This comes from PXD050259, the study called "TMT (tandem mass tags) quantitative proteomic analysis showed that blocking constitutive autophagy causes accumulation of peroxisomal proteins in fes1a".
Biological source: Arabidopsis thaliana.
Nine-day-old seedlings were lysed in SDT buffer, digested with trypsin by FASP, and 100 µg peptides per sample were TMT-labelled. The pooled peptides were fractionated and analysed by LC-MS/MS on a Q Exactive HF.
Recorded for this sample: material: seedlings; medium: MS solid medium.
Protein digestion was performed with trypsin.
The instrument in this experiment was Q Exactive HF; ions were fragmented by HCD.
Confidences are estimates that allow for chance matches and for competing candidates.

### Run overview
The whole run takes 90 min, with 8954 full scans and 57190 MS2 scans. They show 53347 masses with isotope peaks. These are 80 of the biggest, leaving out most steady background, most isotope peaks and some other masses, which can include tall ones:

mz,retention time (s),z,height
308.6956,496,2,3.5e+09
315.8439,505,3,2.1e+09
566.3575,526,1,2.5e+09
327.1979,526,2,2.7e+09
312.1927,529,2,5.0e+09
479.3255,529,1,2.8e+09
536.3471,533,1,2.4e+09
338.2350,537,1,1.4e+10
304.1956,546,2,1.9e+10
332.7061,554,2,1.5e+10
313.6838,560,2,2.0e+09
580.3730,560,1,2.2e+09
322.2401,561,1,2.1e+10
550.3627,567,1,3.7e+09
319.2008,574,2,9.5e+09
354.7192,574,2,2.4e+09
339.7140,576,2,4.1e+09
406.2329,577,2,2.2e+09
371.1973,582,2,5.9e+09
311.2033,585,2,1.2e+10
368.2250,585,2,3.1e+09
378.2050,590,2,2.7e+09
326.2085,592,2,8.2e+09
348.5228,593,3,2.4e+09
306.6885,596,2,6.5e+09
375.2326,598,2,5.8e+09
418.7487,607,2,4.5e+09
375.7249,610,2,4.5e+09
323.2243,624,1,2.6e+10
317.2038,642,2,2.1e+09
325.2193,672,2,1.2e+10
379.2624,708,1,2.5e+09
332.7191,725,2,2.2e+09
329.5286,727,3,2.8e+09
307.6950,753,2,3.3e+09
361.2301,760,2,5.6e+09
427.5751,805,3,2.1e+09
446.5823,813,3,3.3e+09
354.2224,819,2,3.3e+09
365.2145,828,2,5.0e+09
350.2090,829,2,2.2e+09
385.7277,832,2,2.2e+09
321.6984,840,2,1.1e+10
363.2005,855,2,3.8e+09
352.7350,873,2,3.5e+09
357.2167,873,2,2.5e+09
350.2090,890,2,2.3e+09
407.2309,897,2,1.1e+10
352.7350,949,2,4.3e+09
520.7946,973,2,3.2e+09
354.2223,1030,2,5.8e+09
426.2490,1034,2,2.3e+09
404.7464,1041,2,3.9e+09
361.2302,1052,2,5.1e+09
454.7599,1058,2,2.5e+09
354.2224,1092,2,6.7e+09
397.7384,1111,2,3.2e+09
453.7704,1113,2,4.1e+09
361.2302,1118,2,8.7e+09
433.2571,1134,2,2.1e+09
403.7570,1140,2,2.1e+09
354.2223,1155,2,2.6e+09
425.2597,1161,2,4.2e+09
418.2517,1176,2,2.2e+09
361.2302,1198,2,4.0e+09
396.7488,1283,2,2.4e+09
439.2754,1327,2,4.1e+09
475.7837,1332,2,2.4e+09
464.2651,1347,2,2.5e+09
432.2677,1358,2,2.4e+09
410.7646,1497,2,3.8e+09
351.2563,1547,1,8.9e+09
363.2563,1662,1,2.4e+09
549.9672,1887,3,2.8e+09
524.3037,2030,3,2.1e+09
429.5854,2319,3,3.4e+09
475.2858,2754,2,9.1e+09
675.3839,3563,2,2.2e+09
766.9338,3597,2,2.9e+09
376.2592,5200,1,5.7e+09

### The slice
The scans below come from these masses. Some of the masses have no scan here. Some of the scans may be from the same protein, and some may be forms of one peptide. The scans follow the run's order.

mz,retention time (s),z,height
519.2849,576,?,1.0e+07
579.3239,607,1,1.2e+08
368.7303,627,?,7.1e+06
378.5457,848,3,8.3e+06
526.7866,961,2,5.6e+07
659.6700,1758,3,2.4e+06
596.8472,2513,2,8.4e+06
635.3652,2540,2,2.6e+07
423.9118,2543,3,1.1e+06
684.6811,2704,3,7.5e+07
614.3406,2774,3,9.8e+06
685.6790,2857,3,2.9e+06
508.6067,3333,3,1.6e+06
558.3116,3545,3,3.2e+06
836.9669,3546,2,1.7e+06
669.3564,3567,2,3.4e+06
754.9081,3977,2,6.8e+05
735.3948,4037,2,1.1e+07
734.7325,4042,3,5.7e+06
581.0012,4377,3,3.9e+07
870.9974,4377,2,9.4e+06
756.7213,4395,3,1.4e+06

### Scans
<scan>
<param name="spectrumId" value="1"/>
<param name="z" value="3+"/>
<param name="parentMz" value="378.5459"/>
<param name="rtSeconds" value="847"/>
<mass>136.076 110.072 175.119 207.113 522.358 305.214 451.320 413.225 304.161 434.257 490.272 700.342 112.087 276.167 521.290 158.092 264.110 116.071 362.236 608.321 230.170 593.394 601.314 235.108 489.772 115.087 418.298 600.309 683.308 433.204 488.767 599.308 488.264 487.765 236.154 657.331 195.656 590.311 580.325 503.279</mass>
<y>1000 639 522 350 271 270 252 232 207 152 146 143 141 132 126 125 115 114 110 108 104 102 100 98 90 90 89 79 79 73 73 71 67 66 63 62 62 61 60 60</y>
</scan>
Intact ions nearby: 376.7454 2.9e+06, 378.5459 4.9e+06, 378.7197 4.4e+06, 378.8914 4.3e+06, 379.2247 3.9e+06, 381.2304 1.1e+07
Candidate sequences:
1. [TMTpro]-ESSIHTR (very strong, 99%)
Protein: Vacuolar sorting protein 39 (VPS39, Q8L5Y0)
Assignments:
- y1, 175.119
- y2, 276.167
- y3, 413.225
- b1, 434.257
- b2, 521.290
- b3, 608.321
- y1-NH3, 158.092
- b2-H2O, 503.279
- b3-H2O, 590.311
- a3, 580.325
- immonium H, 110.072
- immonium R-NH3, 112.087
- whole tag, 305.214

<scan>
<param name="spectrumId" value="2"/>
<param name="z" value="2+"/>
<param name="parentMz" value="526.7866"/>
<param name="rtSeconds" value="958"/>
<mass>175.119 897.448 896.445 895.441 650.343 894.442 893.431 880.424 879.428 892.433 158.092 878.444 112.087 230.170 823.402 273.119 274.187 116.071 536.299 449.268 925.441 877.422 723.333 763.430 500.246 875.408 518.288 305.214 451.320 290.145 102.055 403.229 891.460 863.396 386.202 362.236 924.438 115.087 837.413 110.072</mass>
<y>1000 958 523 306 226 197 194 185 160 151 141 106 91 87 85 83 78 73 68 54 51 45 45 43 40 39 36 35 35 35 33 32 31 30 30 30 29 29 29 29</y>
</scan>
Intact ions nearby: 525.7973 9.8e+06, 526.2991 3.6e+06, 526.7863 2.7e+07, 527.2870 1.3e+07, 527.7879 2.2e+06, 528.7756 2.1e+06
Candidate sequences:
1. [TMTpro]-GSSNLDR (strong, 95%)
Protein: Lysosomal Pro-X carboxypeptidase (At2g24280, A0A654EVN4)
Assignments:
- y1, 175.119
- y2, 290.145
- y3, 403.229
- b1, 362.236
- b2, 449.268
- b3, 536.299
- b4, 650.343
- b5, 763.430
- y1-NH3, 158.092
- y2-NH3, 273.119
- y3-NH3, 386.202
- y4-NH3, 500.246
- b3-H2O, 518.288
- immonium R-NH3, 112.087
- whole tag, 305.214

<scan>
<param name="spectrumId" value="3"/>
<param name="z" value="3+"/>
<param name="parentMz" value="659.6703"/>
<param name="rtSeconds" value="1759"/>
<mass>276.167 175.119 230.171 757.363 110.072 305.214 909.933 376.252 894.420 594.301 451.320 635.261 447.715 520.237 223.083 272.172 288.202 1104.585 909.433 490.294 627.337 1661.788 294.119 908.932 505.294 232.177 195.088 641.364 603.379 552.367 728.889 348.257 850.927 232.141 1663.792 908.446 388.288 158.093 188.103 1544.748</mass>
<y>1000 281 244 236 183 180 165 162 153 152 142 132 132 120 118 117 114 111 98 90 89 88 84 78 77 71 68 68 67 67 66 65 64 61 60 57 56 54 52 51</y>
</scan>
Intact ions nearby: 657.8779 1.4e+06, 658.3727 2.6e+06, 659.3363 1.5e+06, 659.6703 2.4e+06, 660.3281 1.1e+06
Candidate sequences:
1. [TMTpro]-AEMASK[TMTpro]DDEDTR as its M+1 isotope (very strong, 99%)
Protein: Protein WVD2-like 4 (WDL4, Q9SJ62)
Assignments:
- y1, 175.119
- y2, 276.167
- y4, 520.237
- y5, 635.261
- b1, 376.252
- b2, 505.294
- b8 2+, 728.889
- b10 2+, 850.927
- y1-NH3, 158.093
- a1, 348.257
- whole tag, 305.214

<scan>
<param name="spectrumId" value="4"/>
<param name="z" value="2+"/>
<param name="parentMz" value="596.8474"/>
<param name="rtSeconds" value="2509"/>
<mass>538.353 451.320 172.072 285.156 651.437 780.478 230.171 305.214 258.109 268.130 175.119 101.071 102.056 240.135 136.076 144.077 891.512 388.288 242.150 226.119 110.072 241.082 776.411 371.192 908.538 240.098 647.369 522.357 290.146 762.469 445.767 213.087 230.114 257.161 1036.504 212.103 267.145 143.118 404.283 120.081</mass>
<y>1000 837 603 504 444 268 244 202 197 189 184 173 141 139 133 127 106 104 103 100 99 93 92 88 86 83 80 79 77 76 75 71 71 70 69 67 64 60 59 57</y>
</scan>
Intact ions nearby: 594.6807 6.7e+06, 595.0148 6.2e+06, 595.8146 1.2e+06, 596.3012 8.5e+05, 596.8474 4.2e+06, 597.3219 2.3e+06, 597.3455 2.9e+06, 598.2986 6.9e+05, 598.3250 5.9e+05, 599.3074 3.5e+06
Candidate sequences:
1. NGLQELSK[TMTpro] (very strong, 99%)
Protein: Lysosomal Pro-X carboxypeptidase (At2g24280, A0A654EVN4)
Assignments:
- y1, 451.320
- y2, 538.353
- y3, 651.437
- y4, 780.478
- y5, 908.538
- b2, 172.072
- b3, 285.156
- y4-H2O, 762.469
- y5-NH3, 891.512
- y5-H2O 2+, 445.767
- b3-H2O, 267.145
- b3-NH3, 268.130
- a2, 144.077
- a3, 257.161
- internal-QE-CO, 230.114
- internal-QE-H2O, 240.098
- internal-LQ, 242.150
- internal-QE, 258.109
- internal-LQE, 371.192
- immonium Q, 101.071
- immonium E, 102.056
- whole tag, 305.214

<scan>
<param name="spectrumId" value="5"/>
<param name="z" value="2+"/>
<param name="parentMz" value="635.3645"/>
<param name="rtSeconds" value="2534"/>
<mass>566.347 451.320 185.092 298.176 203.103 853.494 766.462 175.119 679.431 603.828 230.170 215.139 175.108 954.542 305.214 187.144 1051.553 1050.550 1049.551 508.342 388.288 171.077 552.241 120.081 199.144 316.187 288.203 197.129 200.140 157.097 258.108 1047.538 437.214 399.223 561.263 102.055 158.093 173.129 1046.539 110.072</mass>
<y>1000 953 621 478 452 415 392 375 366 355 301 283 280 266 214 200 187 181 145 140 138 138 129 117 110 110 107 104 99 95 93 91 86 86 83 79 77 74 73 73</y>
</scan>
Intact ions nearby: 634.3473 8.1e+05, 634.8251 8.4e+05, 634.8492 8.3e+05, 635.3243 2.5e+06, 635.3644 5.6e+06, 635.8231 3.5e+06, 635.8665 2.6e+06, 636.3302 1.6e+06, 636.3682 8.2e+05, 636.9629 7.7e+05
Candidate sequences:
1. TTLTSSLDK[TMTpro] (very strong, 99%)
Protein: Thioredoxin M2, chloroplastic (TRXM2, Q9SEU8)
Assignments:
- y1, 451.320
- y2, 566.347
- y3, 679.431
- y4, 766.462
- y5, 853.494
- y6, 954.542
- b2, 203.103
- b3, 316.187
- b2-H2O, 185.092
- b3-H2O, 298.176
- b4-H2O, 399.223
- a2, 175.108
- internal-TL-CO, 187.144
- internal-TL-H2O, 197.129
- internal-TL, 215.139
- whole tag, 305.214

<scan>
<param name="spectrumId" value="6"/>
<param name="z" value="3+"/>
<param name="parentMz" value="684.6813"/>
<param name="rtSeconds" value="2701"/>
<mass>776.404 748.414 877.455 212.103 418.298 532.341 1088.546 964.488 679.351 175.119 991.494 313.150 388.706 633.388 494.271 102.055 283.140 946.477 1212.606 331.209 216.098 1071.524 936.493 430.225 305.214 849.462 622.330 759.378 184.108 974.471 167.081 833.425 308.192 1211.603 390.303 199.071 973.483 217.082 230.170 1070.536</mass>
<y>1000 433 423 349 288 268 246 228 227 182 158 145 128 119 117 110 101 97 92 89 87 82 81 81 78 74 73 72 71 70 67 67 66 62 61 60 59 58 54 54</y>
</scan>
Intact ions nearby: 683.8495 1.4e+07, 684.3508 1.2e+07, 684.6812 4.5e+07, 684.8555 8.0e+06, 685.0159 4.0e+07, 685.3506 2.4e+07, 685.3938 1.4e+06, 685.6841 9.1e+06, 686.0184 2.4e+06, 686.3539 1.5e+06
Candidate sequences:
1. [TMTpro]-LNTDESPNTPGQYGVR (very strong, 99%)
Protein: Thioredoxin M2, chloroplastic (TRXM2, Q9SEU8)
Assignments:
- y1, 175.119
- y3, 331.209
- y4, 494.271
- y5, 622.330
- y6, 679.351
- y7, 776.404
- y7 2+, 388.706
- y9, 991.494
- y10, 1088.546
- b1, 418.298
- b2, 532.341
- b3, 633.388
- b4, 748.414
- b5, 877.455
- b6, 964.488
- y7-NH3, 759.378
- y8-H2O 2+, 430.225
- y9-H2O, 973.483
- y9-NH3, 974.471
- y10-H2O, 1070.536
- y10-NH3, 1071.524
- b6-H2O, 946.477
- a1, 390.303
- a5, 849.462
- a6, 936.493
- internal-PN-CO, 184.108
- internal-TD-H2O, 199.071
- internal-PN, 212.103
- internal-NT, 216.098
- internal-TD, 217.082
- internal-PGQ, 283.140
- internal-PNT, 313.150
- immonium E, 102.055
- whole tag, 305.214

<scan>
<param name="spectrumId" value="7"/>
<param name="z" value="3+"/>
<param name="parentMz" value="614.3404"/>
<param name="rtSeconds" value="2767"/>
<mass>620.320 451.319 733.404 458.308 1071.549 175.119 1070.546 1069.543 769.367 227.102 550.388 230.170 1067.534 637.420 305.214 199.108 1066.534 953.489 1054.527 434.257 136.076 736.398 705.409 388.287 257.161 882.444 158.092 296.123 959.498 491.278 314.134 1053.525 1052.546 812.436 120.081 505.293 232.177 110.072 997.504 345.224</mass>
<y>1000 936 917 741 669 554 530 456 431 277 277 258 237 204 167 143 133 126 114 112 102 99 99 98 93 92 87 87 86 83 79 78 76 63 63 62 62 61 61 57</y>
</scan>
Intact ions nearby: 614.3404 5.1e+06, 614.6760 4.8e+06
Candidate sequences:
1. [TMTpro]-EADLPESGTSVK[TMTpro] (very strong, 99%)
Protein: Protein WVD2-like 4 (WDL4, Q9SJ62)
Assignments:
- y1, 451.319
- y2, 550.388
- y3, 637.420
- b1, 434.257
- b2, 505.293
- b3, 620.320
- b4, 733.404
- b6, 959.498
- a4, 705.409
- internal-PES-H2O, 296.123
- internal-PES, 314.134
- whole tag, 305.214
Likely interfering peptide: [TMTpro]-GEYDLAVR/2 at m/z 613.84, with y1 175.119, y3 345.224, y4 458.308, b2 491.278, y6 736.398, b4 769.367, b6 953.489

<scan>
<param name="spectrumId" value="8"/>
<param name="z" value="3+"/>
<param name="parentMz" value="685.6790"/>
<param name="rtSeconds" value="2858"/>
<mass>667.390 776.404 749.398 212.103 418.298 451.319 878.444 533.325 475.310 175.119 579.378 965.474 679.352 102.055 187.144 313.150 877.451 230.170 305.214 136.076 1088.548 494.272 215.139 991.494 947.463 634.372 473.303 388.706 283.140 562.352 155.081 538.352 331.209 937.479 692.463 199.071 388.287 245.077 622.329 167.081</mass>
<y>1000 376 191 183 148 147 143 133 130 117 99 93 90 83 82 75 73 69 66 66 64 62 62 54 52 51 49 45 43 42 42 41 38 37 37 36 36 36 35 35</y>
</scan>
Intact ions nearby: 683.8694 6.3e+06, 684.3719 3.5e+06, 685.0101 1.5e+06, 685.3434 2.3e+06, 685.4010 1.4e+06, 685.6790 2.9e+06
Candidate sequences:
1. [TMTpro]-LN[Deamidated]TDESPNTPGQYGVR as its M+2 isotope (strong, 90%)
Protein: Thioredoxin M2, chloroplastic (TRXM2, Q9SEU8)
Assignments:
- y1, 175.119
- y3, 331.209
- y4, 494.272
- y5, 622.329
- y6, 679.352
- y7, 776.404
- y7 2+, 388.706
- y8, 877.451
- y9, 991.494
- y10, 1088.548
- b1, 418.298
- b2, 533.325
- b3, 634.372
- b4, 749.398
- b5, 878.444
- b6, 965.474
- b6-H2O, 947.463
- a6, 937.479
- internal-PG, 155.081
- internal-PN, 212.103
- internal-DE, 245.077
- internal-PGQ, 283.140
- internal-PNT, 313.150
- immonium E, 102.055
- immonium Y, 136.076
- whole tag, 305.214

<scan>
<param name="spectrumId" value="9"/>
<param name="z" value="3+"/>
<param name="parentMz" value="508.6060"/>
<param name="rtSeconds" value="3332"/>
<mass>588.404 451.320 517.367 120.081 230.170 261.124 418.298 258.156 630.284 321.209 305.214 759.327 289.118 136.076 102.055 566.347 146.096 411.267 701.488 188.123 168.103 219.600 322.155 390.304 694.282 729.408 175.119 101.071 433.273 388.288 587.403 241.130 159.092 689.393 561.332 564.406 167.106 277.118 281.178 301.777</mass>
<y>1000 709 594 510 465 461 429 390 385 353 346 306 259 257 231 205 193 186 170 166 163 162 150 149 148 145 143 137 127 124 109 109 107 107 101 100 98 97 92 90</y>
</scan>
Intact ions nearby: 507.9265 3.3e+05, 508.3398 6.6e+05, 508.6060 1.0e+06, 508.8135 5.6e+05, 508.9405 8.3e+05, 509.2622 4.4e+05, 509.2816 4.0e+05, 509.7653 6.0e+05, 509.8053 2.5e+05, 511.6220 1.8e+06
Candidate sequences:
1. [TMTpro]-IVAIEGAEDM[Oxidation]R (very strong, 99%)
Protein: Vacuolar sorting protein 39 (VPS39, Q8L5Y0)
Assignments:
- y1, 175.119
- y2, 322.155
- y6, 694.282
- b1, 418.298
- b2, 517.367
- b3, 588.404
- b4, 701.488
- y2-CH4SO, 258.156
- y6-CH4SO, 630.284
- y7-CH4SO, 759.327
- a1, 390.304
- immonium E, 102.055
- whole tag, 305.214

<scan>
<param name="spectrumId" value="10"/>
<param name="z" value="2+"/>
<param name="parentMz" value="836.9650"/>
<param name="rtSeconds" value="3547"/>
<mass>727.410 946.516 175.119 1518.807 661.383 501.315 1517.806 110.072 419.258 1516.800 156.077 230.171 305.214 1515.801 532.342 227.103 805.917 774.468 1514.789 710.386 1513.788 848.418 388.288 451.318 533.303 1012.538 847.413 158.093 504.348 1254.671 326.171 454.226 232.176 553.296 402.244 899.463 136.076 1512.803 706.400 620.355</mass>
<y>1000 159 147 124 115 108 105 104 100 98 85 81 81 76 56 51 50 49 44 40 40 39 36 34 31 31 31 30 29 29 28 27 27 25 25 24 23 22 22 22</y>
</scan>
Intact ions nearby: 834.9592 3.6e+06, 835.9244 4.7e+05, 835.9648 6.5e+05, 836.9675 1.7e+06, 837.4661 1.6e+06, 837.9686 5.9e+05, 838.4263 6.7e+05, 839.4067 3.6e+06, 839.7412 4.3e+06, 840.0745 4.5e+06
Candidate sequences:
1. [TMTpro]-NLEIGDPEVQVR (very strong, 99%)
Protein: Protein SAWADEE HOMEODOMAIN HOMOLOG 2 (SHH2, Q8RWJ7)
Assignments:
- y1, 175.119
- y3, 402.244
- y4, 501.315
- y6, 727.410
- y8, 899.463
- y9, 1012.538
- y11, 1254.671
- b1, 419.258
- b2, 532.342
- b3, 661.383
- b4, 774.468
- b6, 946.516
- y1-NH3, 158.093
- y6-NH3, 710.386
- a2, 504.348
- internal-PE, 227.103
- internal-PEV, 326.171
- internal-PEVQ, 454.226
- internal-PEVQV, 553.296
- whole tag, 305.214

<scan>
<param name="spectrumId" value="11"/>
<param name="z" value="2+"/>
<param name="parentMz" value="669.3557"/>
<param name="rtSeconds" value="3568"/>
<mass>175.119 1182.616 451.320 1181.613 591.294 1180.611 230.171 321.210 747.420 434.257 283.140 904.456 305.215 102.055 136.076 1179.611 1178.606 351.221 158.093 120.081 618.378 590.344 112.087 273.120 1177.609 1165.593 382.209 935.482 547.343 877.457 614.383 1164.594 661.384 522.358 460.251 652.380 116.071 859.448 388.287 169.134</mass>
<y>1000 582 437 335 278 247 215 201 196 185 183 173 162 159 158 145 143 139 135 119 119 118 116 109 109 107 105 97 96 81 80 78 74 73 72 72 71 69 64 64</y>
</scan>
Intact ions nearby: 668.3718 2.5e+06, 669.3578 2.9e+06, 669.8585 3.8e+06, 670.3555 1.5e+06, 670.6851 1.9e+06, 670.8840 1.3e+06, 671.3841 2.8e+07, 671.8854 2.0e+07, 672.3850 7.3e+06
Candidate sequences:
1. [TMTpro]-ELAEMGLDR (very strong, 99%)
Protein: Protein SUPPRESSOR OF GENE SILENCING 3 (SGS3, Q9LDX1)
Assignments:
- y1, 175.119
- y4, 460.251
- y5, 591.294
- y8, 904.456
- b1, 434.257
- b2, 547.343
- b3, 618.378
- b4, 747.420
- b6, 935.482
- y1-NH3, 158.093
- y2-NH3, 273.120
- immonium E, 102.055
- immonium R-NH3, 112.087
- whole tag, 305.215

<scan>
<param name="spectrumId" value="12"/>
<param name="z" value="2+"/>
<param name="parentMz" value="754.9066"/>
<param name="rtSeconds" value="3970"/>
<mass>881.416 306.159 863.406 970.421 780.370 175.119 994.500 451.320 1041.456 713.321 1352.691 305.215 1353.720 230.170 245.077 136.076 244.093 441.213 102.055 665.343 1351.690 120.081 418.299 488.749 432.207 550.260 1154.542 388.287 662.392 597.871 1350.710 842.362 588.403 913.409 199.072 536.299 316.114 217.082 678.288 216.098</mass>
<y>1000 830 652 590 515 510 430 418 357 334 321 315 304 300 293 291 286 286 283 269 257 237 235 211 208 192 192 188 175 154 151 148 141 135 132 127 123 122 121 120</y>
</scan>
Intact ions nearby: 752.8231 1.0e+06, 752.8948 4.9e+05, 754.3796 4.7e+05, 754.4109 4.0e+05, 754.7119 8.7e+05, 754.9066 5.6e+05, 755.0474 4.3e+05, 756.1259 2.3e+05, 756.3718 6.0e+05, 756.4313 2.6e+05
Candidate sequences:
1. [TMTpro]-IVAIEGAEDMR as its M+1 isotope (very strong, 99%)
Protein: Vacuolar sorting protein 39 (VPS39, Q8L5Y0)
Assignments:
- y1, 175.119
- y2, 306.159
- y6, 678.288
- b1, 418.299
- b3, 588.403
- immonium E, 102.055
- whole tag, 305.215

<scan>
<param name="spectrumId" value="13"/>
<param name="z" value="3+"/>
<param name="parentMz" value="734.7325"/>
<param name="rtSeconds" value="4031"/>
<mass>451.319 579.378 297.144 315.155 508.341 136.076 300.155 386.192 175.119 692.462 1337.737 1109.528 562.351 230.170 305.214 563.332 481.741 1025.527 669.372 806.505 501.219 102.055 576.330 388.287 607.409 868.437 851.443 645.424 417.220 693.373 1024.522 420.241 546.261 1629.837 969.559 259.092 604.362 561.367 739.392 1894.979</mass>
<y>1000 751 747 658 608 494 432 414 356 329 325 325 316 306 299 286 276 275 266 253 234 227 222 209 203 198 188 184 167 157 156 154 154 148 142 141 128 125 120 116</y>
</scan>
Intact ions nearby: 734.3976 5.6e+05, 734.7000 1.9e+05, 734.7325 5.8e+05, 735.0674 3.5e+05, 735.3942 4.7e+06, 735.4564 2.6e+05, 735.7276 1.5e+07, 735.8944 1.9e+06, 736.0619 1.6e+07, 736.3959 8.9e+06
Candidate sequences:
1. [TMTpro]-ATSEGTEEVISDAVGK[TMTpro] as its M+1 isotope (strong, 90%)
Protein: Vacuolar sorting protein 39 (VPS39, Q8L5Y0)
Assignments:
- y1, 451.319
- y2, 508.341
- y3, 607.409
- b4, 693.373
- b6, 851.443
- b8, 1109.528
- immonium E, 102.055
- whole tag, 305.214

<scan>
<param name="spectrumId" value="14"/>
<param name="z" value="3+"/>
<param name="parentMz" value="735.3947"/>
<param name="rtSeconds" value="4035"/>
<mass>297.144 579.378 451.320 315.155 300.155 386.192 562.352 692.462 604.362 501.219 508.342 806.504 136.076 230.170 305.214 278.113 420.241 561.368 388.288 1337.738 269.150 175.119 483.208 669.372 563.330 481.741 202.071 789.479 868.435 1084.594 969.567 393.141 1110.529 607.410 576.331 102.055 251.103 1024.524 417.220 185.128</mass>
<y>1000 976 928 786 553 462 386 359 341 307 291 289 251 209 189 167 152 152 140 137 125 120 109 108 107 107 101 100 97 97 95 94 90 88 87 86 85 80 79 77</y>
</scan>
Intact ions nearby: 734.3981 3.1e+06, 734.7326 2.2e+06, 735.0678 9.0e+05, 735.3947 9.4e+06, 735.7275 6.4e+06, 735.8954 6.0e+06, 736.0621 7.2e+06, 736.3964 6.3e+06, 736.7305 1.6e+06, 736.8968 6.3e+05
Candidate sequences:
1. [TMTpro]-AEEDGVAC[Carbamidomethyl]VEFIAGK[TMTpro] as its M+1 isotope (very weak, 25%)
2. [TMTpro]-ATSEGTEEVISDAVGK[TMTpro] as its M+3 isotope (very weak, 25%)
Assignments for the first candidate:
- y1, 451.320
- y2, 508.342
- y3, 579.378
- y4, 692.462
- y3-H2O, 561.368
- y3-NH3, 562.352
- immonium E, 102.055
- whole tag, 305.214

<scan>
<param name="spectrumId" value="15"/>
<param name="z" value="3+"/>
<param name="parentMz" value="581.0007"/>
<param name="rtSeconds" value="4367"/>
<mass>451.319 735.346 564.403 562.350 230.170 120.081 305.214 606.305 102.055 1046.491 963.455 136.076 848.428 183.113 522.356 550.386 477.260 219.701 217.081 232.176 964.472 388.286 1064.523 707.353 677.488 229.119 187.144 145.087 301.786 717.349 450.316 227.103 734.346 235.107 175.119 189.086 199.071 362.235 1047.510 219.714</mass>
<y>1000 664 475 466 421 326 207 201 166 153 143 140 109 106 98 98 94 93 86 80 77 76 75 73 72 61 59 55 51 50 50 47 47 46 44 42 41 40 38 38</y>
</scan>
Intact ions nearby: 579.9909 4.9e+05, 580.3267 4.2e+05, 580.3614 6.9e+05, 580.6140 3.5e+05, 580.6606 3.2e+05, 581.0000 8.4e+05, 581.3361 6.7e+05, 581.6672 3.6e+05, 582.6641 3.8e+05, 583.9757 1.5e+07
Candidate sequences:
1. [TMTpro]-GDEELDTLIK[TMTpro] (very strong, 99%)
Protein: Histone H2A.8 (At4g13570, Q9T0H7) (or a close relative)
Assignments:
- y1, 451.319
- y2, 564.403
- y3, 677.488
- b1, 362.235
- b2, 477.260
- b3, 606.305
- b4, 735.346
- b5, 848.428
- b6, 963.455
- b7-H2O, 1046.491
- a4, 707.353
- internal-DT-CO, 189.086
- internal-DT-H2O, 199.071
- internal-DT, 217.081
- internal-LD, 229.119
- immonium E, 102.055
- whole tag, 305.214

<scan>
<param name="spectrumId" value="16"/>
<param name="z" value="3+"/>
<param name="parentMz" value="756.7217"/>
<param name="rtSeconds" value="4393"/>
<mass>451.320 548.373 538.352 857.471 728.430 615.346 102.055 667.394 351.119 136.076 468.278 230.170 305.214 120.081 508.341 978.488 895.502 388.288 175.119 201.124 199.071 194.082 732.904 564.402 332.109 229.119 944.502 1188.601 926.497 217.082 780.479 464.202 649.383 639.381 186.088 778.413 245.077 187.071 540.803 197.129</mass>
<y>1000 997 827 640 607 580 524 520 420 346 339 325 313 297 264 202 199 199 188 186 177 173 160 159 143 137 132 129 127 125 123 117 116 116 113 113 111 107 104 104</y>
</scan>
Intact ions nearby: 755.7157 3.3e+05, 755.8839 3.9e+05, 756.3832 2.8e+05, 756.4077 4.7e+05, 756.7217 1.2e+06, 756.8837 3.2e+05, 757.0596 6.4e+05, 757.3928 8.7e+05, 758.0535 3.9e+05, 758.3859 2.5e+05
Candidate sequences:
1. [TMTpro]-YFLESEDNADLESK[TMTpro] (very strong, 99%)
Protein: Vacuolar sorting protein 39 (VPS39, Q8L5Y0)
Assignments:
- y1, 451.320
- y2, 538.352
- y3, 667.394
- y4, 780.479
- y5, 895.502
- b1, 468.278
- b2, 615.346
- b3, 728.430
- b4, 857.471
- b5, 944.502
- y3-H2O, 649.383
- b5-H2O, 926.497
- internal-NA, 186.088
- internal-AD, 187.071
- internal-ES-H2O, 199.071
- internal-DL-CO, 201.124
- internal-ES, 217.082
- internal-DL, 229.119
- internal-ED, 245.077
- internal-SED, 332.109
- immonium E, 102.055
- immonium F, 120.081
- immonium Y, 136.076
- whole tag, 305.214

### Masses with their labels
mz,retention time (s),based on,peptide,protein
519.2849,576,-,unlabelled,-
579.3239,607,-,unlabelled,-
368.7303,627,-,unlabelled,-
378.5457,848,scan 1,[TMTpro]-ESSIHTR,VPS39
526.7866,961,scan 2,[TMTpro]-GSSNLDR,Lysosomal Pro-X carboxypeptidase (A0A654EVN4)
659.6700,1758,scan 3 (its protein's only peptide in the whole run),[TMTpro]-AEMASK[TMTpro]DDEDTR as its M+1 isotope,WDL4 (rests on one peptide)
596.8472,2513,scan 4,NGLQELSK[TMTpro],Lysosomal Pro-X carboxypeptidase (A0A654EVN4)
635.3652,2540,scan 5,TTLTSSLDK[TMTpro],TRXM2
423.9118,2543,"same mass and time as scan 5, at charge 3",TTLTSSLDK[TMTpro],TRXM2
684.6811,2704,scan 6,[TMTpro]-LNTDESPNTPGQYGVR,TRXM2
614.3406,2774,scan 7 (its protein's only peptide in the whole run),[TMTpro]-EADLPESGTSVK[TMTpro],WDL4 (rests on one peptide)
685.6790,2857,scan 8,[TMTpro]-LN[Deamidated]TDESPNTPGQYGVR as its M+2 isotope,TRXM2
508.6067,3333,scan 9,[TMTpro]-IVAIEGAEDM[Oxidation]R,VPS39
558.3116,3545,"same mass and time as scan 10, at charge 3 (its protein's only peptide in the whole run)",[TMTpro]-NLEIGDPEVQVR,SHH2 (rests on one peptide)
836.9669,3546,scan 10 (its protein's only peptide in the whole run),[TMTpro]-NLEIGDPEVQVR,SHH2 (rests on one peptide)
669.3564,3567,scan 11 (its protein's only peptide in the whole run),[TMTpro]-ELAEMGLDR,SGS3 (rests on one peptide)
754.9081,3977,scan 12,[TMTpro]-IVAIEGAEDMR as its M+1 isotope,VPS39
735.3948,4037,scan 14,[TMTpro]-AEEDGVAC[Carbamidomethyl]VEFIAGK[TMTpro] as its M+1 isotope (only a guess),-
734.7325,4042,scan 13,[TMTpro]-ATSEGTEEVISDAVGK[TMTpro] as its M+1 isotope,VPS39
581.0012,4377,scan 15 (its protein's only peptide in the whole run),[TMTpro]-GDEELDTLIK[TMTpro],At4g13570 (or a close relative) (rests on one peptide)
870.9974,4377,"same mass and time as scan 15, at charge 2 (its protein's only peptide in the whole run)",[TMTpro]-GDEELDTLIK[TMTpro],At4g13570 (or a close relative) (rests on one peptide)
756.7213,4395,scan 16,[TMTpro]-YFLESEDNADLESK[TMTpro],VPS39

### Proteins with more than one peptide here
- Scans 1, 9, 12, 13 and 16: 4 peptides of Vacuolar sorting protein 39 (VPS39, Q8L5Y0). These scans cover residues 333-339, 416-429, 454-469 and 832-842 of its 1000 residues.
- Scans 2 and 4: 2 peptides of Lysosomal Pro-X carboxypeptidase (At2g24280, A0A654EVN4). These scans cover residues 250-257 and 315-321 of its 494 residues.
- Scans 3 and 7: 2 peptides of Protein WVD2-like 4 (WDL4, Q9SJ62). These scans cover residues 58-69 and 213-224 of its 432 residues.
- Scans 5, 6 and 8: 2 peptides of Thioredoxin M2, chloroplastic (TRXM2, Q9SEU8). These scans cover residues 136-151 and 175-183 of its 186 residues.